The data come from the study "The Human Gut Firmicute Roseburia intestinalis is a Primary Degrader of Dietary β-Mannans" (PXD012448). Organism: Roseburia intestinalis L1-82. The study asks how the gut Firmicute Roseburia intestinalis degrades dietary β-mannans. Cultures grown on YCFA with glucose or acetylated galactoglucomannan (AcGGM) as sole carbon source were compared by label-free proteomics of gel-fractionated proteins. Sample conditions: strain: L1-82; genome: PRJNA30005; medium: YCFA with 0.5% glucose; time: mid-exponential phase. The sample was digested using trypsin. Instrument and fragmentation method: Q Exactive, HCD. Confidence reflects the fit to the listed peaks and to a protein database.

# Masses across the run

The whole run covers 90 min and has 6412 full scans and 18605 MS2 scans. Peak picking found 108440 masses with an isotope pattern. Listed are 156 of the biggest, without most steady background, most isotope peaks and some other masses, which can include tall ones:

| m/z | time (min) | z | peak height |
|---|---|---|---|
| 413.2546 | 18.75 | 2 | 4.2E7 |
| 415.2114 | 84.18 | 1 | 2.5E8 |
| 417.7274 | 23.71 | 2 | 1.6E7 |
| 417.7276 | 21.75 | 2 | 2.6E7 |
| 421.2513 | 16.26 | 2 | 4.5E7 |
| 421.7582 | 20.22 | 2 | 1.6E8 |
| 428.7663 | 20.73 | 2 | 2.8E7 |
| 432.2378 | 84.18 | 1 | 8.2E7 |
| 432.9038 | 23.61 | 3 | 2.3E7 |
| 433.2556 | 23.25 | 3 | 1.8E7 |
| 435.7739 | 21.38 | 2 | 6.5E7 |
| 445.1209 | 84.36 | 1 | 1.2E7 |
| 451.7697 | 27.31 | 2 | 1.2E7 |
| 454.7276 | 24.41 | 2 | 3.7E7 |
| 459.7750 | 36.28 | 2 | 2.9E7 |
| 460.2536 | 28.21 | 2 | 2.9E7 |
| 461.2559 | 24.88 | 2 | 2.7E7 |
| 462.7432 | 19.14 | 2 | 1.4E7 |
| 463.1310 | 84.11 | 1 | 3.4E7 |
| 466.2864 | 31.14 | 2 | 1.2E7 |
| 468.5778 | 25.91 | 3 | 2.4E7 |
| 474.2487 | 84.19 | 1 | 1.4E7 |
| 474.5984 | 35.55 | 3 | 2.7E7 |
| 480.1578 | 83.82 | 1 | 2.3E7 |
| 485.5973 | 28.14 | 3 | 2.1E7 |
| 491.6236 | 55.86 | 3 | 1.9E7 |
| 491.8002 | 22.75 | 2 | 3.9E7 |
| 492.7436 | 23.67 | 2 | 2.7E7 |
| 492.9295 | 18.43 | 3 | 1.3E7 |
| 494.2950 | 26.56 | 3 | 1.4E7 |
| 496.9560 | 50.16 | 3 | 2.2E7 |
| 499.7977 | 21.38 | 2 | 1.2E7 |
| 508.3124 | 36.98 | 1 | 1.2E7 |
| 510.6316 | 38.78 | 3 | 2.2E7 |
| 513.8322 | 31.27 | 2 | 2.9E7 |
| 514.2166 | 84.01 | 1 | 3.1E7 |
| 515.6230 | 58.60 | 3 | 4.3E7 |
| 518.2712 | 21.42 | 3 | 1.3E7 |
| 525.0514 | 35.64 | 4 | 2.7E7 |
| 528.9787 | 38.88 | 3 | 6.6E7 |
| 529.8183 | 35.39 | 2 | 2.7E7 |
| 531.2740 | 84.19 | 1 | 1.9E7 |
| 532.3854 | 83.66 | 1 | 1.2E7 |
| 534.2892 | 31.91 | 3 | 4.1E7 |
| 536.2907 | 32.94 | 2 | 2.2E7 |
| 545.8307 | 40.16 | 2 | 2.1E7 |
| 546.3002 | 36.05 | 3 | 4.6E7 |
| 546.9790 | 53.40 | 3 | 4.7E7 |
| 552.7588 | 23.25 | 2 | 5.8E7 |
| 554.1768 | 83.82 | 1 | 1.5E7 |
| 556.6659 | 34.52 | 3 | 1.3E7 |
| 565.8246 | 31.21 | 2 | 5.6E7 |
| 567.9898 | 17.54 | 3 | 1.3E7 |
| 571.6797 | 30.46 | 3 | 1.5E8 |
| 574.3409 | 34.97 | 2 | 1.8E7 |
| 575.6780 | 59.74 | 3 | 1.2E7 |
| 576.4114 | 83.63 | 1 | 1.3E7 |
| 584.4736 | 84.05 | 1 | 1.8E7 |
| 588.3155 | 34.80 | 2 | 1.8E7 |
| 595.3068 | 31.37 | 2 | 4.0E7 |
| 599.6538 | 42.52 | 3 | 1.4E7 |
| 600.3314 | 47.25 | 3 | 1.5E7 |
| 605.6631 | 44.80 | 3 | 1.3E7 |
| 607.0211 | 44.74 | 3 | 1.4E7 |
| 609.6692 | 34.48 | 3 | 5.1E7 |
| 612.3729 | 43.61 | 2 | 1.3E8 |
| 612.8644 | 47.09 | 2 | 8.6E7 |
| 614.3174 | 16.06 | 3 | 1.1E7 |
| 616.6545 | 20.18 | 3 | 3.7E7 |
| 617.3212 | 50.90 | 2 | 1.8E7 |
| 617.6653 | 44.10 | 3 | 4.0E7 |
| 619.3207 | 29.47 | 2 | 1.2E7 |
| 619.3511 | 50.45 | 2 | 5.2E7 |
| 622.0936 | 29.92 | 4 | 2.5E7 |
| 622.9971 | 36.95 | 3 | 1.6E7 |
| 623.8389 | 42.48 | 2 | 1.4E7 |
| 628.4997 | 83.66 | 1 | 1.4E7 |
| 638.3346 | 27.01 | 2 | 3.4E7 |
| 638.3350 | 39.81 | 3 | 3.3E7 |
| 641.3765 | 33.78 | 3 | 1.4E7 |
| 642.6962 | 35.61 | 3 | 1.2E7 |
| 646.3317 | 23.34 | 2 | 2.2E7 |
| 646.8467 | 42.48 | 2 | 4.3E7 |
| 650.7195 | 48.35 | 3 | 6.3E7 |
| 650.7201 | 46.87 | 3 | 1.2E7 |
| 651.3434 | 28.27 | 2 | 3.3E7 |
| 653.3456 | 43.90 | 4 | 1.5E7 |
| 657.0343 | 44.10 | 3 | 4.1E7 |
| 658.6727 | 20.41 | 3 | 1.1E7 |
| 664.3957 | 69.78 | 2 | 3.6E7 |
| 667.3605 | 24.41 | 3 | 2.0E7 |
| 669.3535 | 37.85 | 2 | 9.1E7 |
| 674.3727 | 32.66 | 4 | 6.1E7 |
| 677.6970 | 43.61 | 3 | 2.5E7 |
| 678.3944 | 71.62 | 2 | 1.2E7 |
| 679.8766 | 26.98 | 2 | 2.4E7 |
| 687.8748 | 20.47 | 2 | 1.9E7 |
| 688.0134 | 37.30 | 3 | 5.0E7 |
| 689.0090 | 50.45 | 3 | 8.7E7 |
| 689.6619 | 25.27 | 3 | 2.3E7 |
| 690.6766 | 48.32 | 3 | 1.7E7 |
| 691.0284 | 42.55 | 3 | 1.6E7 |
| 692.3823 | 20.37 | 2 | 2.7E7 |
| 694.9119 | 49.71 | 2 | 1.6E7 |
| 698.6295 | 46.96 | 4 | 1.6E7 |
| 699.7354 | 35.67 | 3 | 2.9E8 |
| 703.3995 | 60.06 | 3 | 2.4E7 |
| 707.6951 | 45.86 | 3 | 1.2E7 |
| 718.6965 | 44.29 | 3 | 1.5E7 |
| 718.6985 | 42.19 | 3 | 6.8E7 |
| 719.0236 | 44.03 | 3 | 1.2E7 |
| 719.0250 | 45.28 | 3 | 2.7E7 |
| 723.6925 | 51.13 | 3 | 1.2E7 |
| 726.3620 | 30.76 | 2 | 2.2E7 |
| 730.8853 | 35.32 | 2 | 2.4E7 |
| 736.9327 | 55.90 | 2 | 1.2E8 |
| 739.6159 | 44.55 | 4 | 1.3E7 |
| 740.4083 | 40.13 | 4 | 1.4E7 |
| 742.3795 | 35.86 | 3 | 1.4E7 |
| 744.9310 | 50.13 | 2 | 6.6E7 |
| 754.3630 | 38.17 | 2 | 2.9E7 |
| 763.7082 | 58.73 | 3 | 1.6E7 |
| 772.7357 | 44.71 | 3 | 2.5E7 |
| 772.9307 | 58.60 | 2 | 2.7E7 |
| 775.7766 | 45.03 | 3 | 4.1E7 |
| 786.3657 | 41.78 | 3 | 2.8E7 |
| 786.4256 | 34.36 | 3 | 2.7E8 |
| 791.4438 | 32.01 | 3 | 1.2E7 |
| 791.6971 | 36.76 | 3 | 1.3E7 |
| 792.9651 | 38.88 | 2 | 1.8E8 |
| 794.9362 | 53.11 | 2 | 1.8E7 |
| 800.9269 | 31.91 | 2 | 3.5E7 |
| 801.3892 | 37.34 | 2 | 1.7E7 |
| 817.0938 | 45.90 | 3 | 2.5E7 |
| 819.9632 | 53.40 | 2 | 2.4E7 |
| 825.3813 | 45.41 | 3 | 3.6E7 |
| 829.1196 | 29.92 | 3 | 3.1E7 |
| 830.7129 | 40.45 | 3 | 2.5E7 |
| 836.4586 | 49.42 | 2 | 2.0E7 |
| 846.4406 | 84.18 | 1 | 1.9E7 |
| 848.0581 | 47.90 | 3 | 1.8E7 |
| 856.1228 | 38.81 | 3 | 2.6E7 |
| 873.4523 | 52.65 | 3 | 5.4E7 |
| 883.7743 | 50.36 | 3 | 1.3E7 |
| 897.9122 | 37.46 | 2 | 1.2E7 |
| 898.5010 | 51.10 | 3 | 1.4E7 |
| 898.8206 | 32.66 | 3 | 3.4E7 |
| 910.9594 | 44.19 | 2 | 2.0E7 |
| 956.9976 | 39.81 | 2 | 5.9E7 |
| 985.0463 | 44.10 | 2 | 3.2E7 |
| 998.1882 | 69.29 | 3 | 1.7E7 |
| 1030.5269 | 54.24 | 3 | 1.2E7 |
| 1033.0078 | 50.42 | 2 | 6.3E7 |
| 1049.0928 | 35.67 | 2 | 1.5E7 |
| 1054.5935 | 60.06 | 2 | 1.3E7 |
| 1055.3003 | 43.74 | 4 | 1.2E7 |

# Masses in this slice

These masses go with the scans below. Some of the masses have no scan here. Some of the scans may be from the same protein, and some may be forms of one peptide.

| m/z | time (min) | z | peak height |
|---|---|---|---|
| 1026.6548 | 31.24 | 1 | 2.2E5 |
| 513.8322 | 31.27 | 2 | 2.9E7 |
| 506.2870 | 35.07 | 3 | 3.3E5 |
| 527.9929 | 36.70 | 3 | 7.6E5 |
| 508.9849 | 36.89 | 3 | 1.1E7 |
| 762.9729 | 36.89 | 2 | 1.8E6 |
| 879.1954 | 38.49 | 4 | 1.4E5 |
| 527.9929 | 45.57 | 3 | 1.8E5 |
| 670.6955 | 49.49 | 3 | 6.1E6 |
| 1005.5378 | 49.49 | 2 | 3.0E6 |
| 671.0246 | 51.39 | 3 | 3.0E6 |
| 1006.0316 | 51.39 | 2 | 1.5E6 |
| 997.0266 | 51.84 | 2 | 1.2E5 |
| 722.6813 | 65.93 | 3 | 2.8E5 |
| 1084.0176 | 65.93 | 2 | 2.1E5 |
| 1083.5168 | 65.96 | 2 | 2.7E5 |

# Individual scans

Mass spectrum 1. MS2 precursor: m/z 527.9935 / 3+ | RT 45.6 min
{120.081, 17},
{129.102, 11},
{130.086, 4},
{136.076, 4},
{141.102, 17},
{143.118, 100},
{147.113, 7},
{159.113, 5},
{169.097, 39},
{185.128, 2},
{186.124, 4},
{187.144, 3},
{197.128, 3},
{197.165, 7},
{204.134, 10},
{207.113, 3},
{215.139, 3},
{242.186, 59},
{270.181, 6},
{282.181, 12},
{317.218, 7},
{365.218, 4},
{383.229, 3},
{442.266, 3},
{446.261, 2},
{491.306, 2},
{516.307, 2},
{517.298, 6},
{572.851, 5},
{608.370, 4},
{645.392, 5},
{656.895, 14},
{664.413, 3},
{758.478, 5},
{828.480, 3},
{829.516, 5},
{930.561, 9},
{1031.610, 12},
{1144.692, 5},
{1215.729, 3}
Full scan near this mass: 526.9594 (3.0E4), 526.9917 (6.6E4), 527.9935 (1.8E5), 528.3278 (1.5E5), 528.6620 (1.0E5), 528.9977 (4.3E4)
Best hit: [+57.0215]-IVPALTTALKAELGK [65%]; other [35%]
Labelled peaks: y1 (147.113), y2 (204.134), y3 (317.218), y3^2 (159.113), y4 (446.261), y5 (517.298), y6 (645.392), y7 (758.478), y8 (829.516), y9 (930.561), y10 (1031.610), y10^2 (516.307), y11 (1144.692), y11^2 (572.851), y12 (1215.729), y12^2 (608.370), y13^2 (656.895), b2 (270.181), y1-18 (129.102), y1-17 (130.086), y2-18 (186.124), a1 (143.118), a2 (242.186), internal PA-28 (141.102), internal PA (169.097), internal AL (185.128), internal LT-28 (187.144), internal VP (197.128), internal LT (215.139), internal PAL (282.181), internal PALT (383.229), internal LKAE (442.266)

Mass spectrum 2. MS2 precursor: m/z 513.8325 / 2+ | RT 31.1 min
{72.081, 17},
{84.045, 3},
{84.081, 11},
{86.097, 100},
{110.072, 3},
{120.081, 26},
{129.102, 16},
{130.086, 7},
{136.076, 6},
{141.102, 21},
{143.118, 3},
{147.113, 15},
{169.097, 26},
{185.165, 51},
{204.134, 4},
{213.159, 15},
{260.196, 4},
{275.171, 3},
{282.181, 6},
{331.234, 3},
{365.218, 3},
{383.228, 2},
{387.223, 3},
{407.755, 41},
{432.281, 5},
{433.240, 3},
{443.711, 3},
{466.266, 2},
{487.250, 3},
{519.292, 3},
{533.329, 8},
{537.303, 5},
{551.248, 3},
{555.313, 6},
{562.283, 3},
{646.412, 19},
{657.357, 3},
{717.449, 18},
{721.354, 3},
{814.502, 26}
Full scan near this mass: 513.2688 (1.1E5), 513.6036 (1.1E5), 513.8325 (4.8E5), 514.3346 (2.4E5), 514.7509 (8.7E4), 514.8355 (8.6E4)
Best hit: IVPALTTALK [99%]
Labelled peaks: y1 (147.113), y2 (260.196), y3 (331.234), y4 (432.281), y5 (533.329), y6 (646.412), y7 (717.449), y8 (814.502), y8^2 (407.755), b2 (213.159), y1-18 (129.102), y1-17 (130.086), a2 (185.165), internal PA-28 (141.102), internal PA (169.097), internal PAL (282.181), internal PALT (383.228), internal ALTT (387.223), internal PALTTA (555.313), imm. V (72.081), imm. K-17 (84.081), imm. L/I (86.097)

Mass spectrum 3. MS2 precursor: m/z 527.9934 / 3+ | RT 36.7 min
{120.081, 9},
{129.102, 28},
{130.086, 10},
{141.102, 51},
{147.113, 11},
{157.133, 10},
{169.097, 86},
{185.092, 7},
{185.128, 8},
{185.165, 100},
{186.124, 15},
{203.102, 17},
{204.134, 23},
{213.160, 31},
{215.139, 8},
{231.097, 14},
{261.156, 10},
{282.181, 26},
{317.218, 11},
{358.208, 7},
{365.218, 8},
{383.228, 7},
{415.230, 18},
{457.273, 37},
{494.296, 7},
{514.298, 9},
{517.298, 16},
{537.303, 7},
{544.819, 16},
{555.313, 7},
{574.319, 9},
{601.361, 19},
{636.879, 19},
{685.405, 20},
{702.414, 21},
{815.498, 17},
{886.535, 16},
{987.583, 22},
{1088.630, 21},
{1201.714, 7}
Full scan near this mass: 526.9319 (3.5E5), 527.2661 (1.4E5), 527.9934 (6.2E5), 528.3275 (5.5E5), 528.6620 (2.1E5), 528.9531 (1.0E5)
Compared with scan 2, the neutral mass is about 555.31 Da heavier. Shared peaks include scan 2's b2 and y1. Moved by the same mass: scan 2's y2 to 815.498 (y7 here), y3 to 886.535 (y8 here), y4 to 987.583 (y9 here), y5 to 1088.630 (y10 here), y6 to 1201.714 (y11 here).
Best hit: IVPALTTALK[+57.0215]AELGK [70%]; IVPALTTALKAE[+57.0215]LGK [5%]; other [25%]
Labelled peaks, assuming the first: y1 (147.113), y2 (204.134), y3 (317.218), y5 (517.298), y6 (702.414), y7 (815.498), y8 (886.535), y9 (987.583), y9^2 (494.296), y10 (1088.630), y10^2 (544.819), y11 (1201.714), y11^2 (601.361), y12^2 (636.879), y13^2 (685.405), y13^3 (457.273), b2 (213.160), y1-18 (129.102), y1-17 (130.086), y2-18 (186.124), a2 (185.165), internal PA-28 (141.102), internal AL-28 (157.133), internal PA (169.097), internal TT-18 (185.092), internal AL (185.128), internal TT (203.102), internal LT (215.139), internal PAL (282.181), internal PALT (383.228), internal PALTTA (555.313)

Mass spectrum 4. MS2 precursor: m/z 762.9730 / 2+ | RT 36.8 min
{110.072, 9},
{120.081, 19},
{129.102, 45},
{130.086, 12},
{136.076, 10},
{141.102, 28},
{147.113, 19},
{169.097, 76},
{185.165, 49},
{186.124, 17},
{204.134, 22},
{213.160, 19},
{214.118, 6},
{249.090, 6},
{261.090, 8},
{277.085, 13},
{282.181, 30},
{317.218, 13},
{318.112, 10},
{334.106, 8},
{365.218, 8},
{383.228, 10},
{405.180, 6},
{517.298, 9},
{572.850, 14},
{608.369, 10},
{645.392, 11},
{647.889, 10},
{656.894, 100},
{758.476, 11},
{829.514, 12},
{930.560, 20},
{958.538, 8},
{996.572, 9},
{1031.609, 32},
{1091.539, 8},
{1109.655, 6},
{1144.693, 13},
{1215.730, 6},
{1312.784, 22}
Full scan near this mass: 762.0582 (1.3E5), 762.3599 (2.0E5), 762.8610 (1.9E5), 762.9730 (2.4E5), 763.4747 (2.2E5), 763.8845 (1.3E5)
Relative to scan 2, this peptide measures about 498.28 Da heavier. Shared peaks include scan 2's b2 and y1. Moved by the same mass: scan 2's y2 to 758.476 (y7 here), y3 to 829.514 (y8 here), y4 to 930.560 (y9 here), y5 to 1031.609 (y10 here), y6 to 1144.693 (y11 here).
Best hit: IVPALTTALKAELGK [99%]
Labelled peaks: y1 (147.113), y2 (204.134), y3 (317.218), y5 (517.298), y6 (645.392), y7 (758.476), y8 (829.514), y9 (930.560), y10 (1031.609), y11 (1144.693), y11^2 (572.850), y12 (1215.730), y12^2 (608.369), y13 (1312.784), y13^2 (656.894), b2 (213.160), y1-18 (129.102), y1-17 (130.086), y2-18 (186.124), y13-18^2 (647.889), a2 (185.165), internal PA-28 (141.102), internal PA (169.097), internal PAL (282.181), internal PALT (383.228)

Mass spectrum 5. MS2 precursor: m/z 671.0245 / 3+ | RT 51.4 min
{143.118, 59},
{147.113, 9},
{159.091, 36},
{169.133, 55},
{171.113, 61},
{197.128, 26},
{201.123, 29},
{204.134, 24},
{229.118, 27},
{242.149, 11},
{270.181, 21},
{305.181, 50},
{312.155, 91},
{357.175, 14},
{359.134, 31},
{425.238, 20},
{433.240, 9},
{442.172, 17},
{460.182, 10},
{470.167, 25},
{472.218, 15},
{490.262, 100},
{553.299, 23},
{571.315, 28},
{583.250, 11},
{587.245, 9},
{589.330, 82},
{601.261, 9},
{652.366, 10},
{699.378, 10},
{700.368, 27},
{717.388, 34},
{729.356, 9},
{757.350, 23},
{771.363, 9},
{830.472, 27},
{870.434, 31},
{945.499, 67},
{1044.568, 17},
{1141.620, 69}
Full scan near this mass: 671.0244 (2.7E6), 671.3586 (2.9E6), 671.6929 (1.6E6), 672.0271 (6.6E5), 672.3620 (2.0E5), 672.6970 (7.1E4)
Best hit: AVVEN[+0.9840]GWLPVDLQVGQTGK [95%]
Labelled peaks: y1 (147.113), y2 (204.134), y3 (305.181), y4 (433.240), y5 (490.262), y6 (589.330), y7 (717.388), y8 (830.472), y9 (945.499), y10 (1044.568), y11 (1141.620), y11^2 (571.315), b2 (171.113), b3 (270.181), b7 (757.350), b8 (870.434), y7-18 (699.378), y7-17 (700.368), a2 (143.118), a7 (729.356), internal PV-28 (169.133), internal PV (197.128), internal VE-28 (201.123), internal VE (229.118), internal LQ (242.149), internal PVD (312.155), internal DLQ (357.175), internal N[+0.9840]GW (359.134), internal LPVD (425.238), internal N[+0.9840]GWL (472.218), internal PVDLQ (553.299), internal PVDLQV (652.366), imm. W (159.091)

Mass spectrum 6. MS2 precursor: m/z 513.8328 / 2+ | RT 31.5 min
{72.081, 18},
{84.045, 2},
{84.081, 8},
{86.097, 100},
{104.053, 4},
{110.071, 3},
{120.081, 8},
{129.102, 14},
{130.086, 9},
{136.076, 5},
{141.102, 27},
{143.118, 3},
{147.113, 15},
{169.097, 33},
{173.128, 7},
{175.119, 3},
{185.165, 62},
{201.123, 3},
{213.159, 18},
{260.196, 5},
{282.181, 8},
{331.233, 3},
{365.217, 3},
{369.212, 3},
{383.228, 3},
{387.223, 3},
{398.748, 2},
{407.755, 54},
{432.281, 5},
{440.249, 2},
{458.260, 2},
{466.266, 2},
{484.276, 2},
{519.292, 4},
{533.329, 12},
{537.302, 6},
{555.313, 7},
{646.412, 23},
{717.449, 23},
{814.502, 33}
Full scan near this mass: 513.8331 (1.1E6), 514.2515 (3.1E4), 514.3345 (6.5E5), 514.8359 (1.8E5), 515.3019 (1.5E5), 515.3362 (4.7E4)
The same precursor as scan 2 and at about the same time. Recurring here: that scan's y2, y3, y4, y5, y6, y7, y8 and y8^2.
Best hit: IVPALTTALK [99%]
Labelled peaks: y1 (147.113), y2 (260.196), y3 (331.233), y4 (432.281), y5 (533.329), y6 (646.412), y7 (717.449), y8 (814.502), y8^2 (407.755), b2 (213.159), y1-18 (129.102), y1-17 (130.086), y8-18^2 (398.748), a2 (185.165), internal PA-28 (141.102), internal PA (169.097), internal PAL (282.181), internal PALT (383.228), internal ALTT (387.223), internal PALTT (484.276), internal PALTTA (555.313), imm. V (72.081), imm. K-17 (84.081), imm. L/I (86.097)

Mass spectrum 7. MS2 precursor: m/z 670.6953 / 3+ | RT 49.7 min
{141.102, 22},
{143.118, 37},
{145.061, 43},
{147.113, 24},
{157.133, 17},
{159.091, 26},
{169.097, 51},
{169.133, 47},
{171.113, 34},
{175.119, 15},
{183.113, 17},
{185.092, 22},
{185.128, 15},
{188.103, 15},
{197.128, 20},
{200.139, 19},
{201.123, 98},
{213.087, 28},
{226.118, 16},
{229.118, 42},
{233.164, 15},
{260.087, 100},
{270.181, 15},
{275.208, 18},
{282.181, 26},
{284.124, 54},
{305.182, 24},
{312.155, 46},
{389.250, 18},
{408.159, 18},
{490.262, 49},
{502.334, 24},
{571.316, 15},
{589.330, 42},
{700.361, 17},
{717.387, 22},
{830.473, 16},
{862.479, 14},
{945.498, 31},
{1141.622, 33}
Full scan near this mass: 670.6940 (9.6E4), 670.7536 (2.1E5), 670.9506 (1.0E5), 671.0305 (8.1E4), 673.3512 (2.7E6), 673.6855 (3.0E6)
Compared with scan 5, the neutral mass is about 0.99 Da lighter. Shared peaks include that scan's y3, y5, y6, y7, y8, y9, y11 and y11^2.
Best hit: AVVENGWLPVDLQVGQTGK [99%]
Labelled peaks: y1 (147.113), y3 (305.182), y5 (490.262), y6 (589.330), y7 (717.387), y8 (830.473), y9 (945.498), y11 (1141.622), y11^2 (571.316), b2 (171.113), b3 (270.181), y7-17 (700.361), a2 (143.118), internal PVD (312.155), imm. W (159.091)

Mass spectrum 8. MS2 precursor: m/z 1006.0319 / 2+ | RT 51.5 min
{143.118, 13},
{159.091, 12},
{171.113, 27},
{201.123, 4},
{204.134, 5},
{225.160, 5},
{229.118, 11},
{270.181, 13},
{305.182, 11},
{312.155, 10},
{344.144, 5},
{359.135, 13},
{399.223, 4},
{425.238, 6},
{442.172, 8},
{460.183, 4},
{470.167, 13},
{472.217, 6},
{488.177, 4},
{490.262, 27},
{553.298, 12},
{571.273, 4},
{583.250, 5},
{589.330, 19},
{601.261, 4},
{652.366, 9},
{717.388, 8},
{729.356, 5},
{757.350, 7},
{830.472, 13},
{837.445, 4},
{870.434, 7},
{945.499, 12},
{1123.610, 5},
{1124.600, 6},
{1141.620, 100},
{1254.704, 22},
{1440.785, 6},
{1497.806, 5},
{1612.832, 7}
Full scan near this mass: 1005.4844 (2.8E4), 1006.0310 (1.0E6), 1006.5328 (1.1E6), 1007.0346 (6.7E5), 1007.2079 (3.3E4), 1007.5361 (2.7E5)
The same neutral mass as scan 5, at another charge and at about the same time. The peaks in common include scan 5's y2, y3, y5, y6, y7, y8, y9 and y11.
Best hit: AVVEN[+0.9840]GWLPVDLQVGQTGK [99%]
Labelled peaks: y2 (204.134), y3 (305.182), y5 (490.262), y6 (589.330), y7 (717.388), y8 (830.472), y9 (945.499), y11 (1141.620), y12 (1254.704), y13 (1440.785), y14 (1497.806), y15 (1612.832), b2 (171.113), b3 (270.181), b4 (399.223), b6 (571.273), b7 (757.350), b8 (870.434), y11-18 (1123.610), y11-17 (1124.600), a2 (143.118), a7 (729.356), internal VE-28 (201.123), internal VE (229.118), internal PVD (312.155), internal VEN[+0.9840] (344.144), internal N[+0.9840]GW (359.135), internal LPVD (425.238), internal N[+0.9840]GWL (472.217), internal EN[+0.9840]GW (488.177), internal PVDLQ (553.298), internal PVDLQV (652.366), imm. W (159.091)

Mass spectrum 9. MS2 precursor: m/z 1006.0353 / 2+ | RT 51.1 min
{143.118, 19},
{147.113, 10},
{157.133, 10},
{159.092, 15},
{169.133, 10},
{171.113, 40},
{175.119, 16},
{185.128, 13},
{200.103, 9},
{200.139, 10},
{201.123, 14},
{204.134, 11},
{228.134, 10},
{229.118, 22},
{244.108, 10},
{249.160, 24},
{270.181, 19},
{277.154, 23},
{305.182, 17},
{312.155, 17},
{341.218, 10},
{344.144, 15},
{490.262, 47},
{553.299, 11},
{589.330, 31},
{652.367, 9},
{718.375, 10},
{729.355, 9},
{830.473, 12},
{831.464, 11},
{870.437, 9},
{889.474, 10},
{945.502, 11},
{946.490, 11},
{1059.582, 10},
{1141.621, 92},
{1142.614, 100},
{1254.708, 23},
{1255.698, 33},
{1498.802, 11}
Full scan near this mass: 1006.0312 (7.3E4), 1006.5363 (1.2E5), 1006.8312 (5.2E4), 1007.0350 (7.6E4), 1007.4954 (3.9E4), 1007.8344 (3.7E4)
The same neutral mass as scan 5, at another charge and at about the same time. Shared peaks include that scan's y1, y2, y3, y5, y6, y8, y9 and y11.
Best hit: AVVEN[+0.9840]GWLPVDLQVGQTGK [80%]; other [20%]
Labelled peaks: y1 (147.113), y2 (204.134), y3 (305.182), y5 (490.262), y6 (589.330), y8 (830.473), y9 (945.502), y11 (1141.621), y12 (1254.708), b2 (171.113), b3 (270.181), b8 (870.437), a2 (143.118), internal QV-28 (200.139), internal VE-28 (201.123), internal QV (228.134), internal VE (229.118), internal GW (244.108), internal PVD (312.155), internal LQV (341.218), internal VEN[+0.9840] (344.144), internal PVDLQ (553.299), internal PVDLQV (652.367), imm. W (159.092)

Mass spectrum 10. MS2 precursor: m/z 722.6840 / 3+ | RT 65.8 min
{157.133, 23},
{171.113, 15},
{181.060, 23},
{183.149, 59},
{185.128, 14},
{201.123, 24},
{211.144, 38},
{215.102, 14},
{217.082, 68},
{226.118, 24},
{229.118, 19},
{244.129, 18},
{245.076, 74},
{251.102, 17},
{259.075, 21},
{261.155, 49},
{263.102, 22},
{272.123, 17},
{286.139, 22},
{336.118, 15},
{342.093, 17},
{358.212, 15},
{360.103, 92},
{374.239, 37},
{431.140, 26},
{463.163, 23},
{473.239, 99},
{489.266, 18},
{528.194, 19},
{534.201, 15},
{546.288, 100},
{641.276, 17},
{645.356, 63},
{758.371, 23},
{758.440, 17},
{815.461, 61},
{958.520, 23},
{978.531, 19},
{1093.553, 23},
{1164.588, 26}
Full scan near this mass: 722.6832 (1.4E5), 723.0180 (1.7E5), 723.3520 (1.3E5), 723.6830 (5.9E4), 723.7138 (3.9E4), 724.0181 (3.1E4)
Best hit: DEDAPIFDVADYGLVGDLNK [99%]
Labelled peaks: y2 (261.155), y3 (374.239), y4 (489.266), y5 (546.288), y6 (645.356), y7 (758.440), y8 (815.461), y9 (978.531), y10 (1093.553), y11 (1164.588), b2 (245.076), b3 (360.103), b4 (431.140), b5 (528.194), b6 (641.276), y2-17 (244.129), b3-18 (342.093), a2 (217.082), internal VA (171.113), internal PI-28 (183.149), internal DL-28 (201.123), internal PI (211.144), internal DV (215.102), internal DL (229.118), internal FD (263.102), internal VGD (272.123), internal DVA (286.139), internal DYG (336.118), internal PIF (358.212), internal PIFD (473.239)

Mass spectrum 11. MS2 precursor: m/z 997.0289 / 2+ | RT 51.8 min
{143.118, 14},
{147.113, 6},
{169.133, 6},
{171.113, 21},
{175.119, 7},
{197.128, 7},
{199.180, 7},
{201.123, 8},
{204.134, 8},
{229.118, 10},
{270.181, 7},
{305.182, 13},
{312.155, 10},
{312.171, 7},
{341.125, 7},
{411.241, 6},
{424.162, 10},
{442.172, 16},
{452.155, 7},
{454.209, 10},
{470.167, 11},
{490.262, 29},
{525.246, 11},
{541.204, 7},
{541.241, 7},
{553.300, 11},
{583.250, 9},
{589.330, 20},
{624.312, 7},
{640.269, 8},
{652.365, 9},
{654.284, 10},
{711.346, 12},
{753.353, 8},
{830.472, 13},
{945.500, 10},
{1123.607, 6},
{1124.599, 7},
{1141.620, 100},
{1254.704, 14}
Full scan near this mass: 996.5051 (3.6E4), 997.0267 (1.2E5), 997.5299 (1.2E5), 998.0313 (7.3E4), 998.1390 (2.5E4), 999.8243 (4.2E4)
Relative to scan 7, the neutral mass is about 17.02 Da lighter. Recurring here: that scan's b3, y1, y3, y5, y6, y8, y9 and y11.
Best hit: AVVEN[-17.0265]GWLPVDLQVGQTGK [70%]; other [30%]
Labelled peaks: y1 (147.113), y2 (204.134), y3 (305.182), y5 (490.262), y6 (589.330), y8 (830.472), y9 (945.500), y11 (1141.620), y12 (1254.704), b2 (171.113), b3 (270.181), y11-18 (1123.607), y11-17 (1124.599), a2 (143.118), internal PV-28 (169.133), internal PV (197.128), internal VE-28 (201.123), internal VE (229.118), internal PVD (312.155), internal N[-17.0265]GW (341.125), internal N[-17.0265]GWL (454.209), internal EN[-17.0265]GW (470.167), internal PVDLQ (553.300), internal PVDLQV (652.365)

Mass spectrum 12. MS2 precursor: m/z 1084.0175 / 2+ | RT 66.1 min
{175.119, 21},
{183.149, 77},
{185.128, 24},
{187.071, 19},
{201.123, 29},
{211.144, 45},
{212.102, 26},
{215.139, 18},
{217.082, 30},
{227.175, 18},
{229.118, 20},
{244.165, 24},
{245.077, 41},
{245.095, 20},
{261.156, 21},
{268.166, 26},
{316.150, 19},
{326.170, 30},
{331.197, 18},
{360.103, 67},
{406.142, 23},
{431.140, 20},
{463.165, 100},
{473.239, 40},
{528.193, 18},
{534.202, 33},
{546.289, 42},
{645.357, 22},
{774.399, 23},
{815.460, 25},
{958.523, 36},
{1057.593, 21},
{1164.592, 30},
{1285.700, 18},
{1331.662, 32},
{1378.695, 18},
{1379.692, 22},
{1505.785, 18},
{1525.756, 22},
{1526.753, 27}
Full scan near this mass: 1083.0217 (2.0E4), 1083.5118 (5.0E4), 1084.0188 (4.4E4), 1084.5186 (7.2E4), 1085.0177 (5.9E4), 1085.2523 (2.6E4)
Best hit: DEDAPIFDVADYGLVGDLNK with an M+1 precursor [99%]
Labelled peaks: y2 (261.156), y5 (546.289), y6 (645.357), y8 (815.460), y11 (1164.592), y13 (1378.695), y14 (1525.756), b2 (245.077), b3 (360.103), b4 (431.140), b5 (528.193), a2 (217.082), internal PIFD (473.239), y13 iso1 (1379.692), y14 iso1 (1526.753)

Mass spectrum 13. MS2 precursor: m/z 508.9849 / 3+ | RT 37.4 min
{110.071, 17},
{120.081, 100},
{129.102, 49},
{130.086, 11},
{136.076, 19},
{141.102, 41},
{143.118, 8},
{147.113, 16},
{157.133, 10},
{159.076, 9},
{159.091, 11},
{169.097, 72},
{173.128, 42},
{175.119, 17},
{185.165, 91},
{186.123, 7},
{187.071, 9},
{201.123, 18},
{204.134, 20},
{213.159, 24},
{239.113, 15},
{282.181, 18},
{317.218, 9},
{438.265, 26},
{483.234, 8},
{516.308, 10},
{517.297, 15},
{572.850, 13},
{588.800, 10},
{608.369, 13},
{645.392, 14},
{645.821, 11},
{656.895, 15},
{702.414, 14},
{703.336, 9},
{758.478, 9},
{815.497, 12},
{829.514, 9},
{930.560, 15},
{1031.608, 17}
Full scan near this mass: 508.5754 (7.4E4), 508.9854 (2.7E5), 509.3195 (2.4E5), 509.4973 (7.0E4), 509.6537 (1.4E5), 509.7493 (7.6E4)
Same neutral mass as scan 4, at another charge. Recurring here: that scan's y6, y7, y8, y9, y10, y11^2, y12^2 and y13^2.
Best hit: IVPALTTALKAELGK [99%]
Labelled peaks: y1 (147.113), y2 (204.134), y3 (317.218), y5 (517.297), y6 (645.392), y7 (758.478), y8 (829.514), y9 (930.560), y10 (1031.608), y10^2 (516.308), y11^2 (572.850), y12^2 (608.369), y13^2 (656.895), y13^3 (438.265), b2 (213.159), y1-18 (129.102), y1-17 (130.086), y2-18 (186.123), a2 (185.165), internal PAL (282.181)

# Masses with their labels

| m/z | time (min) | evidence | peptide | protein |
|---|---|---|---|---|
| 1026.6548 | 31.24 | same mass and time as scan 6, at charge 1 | IVPALTTALK | etfA |
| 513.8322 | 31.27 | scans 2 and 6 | IVPALTTALK | etfA |
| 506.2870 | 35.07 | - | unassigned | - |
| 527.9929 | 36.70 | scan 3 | IVPALTTALK[+57.0215]AELGK (uncertain) | etfA, if the peptide is right |
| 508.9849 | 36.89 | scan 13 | IVPALTTALKAELGK | etfA |
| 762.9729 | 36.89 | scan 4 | IVPALTTALKAELGK | etfA |
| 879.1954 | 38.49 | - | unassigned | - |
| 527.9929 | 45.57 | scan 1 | [+57.0215]-IVPALTTALKAELGK (uncertain) | etfA, if the peptide is right |
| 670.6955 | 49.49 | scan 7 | AVVENGWLPVDLQVGQTGK | etfA |
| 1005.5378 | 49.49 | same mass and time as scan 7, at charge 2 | AVVENGWLPVDLQVGQTGK | etfA |
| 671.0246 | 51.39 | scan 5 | AVVEN[+0.9840]GWLPVDLQVGQTGK | etfA |
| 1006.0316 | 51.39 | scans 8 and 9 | AVVEN[+0.9840]GWLPVDLQVGQTGK | etfA |
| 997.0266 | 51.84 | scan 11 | AVVEN[-17.0265]GWLPVDLQVGQTGK (uncertain) | etfA, if the peptide is right |
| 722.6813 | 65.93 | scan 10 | DEDAPIFDVADYGLVGDLNK | etfA |
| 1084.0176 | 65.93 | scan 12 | DEDAPIFDVADYGLVGDLNK with an M+1 precursor | etfA |
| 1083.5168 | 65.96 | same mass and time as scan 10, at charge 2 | DEDAPIFDVADYGLVGDLNK | etfA |

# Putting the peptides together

- Scans 2, 4, 5, 6, 7, 8, 10, 12 and 13: 4 peptides of Caffeyl-CoA reductase-Etf complex subunit CarE (etfA, C7G573). These scans cover residues 262-280 and 314-348 of its 348 residues. Scans 1, 3, 9 and 11 may belong here too.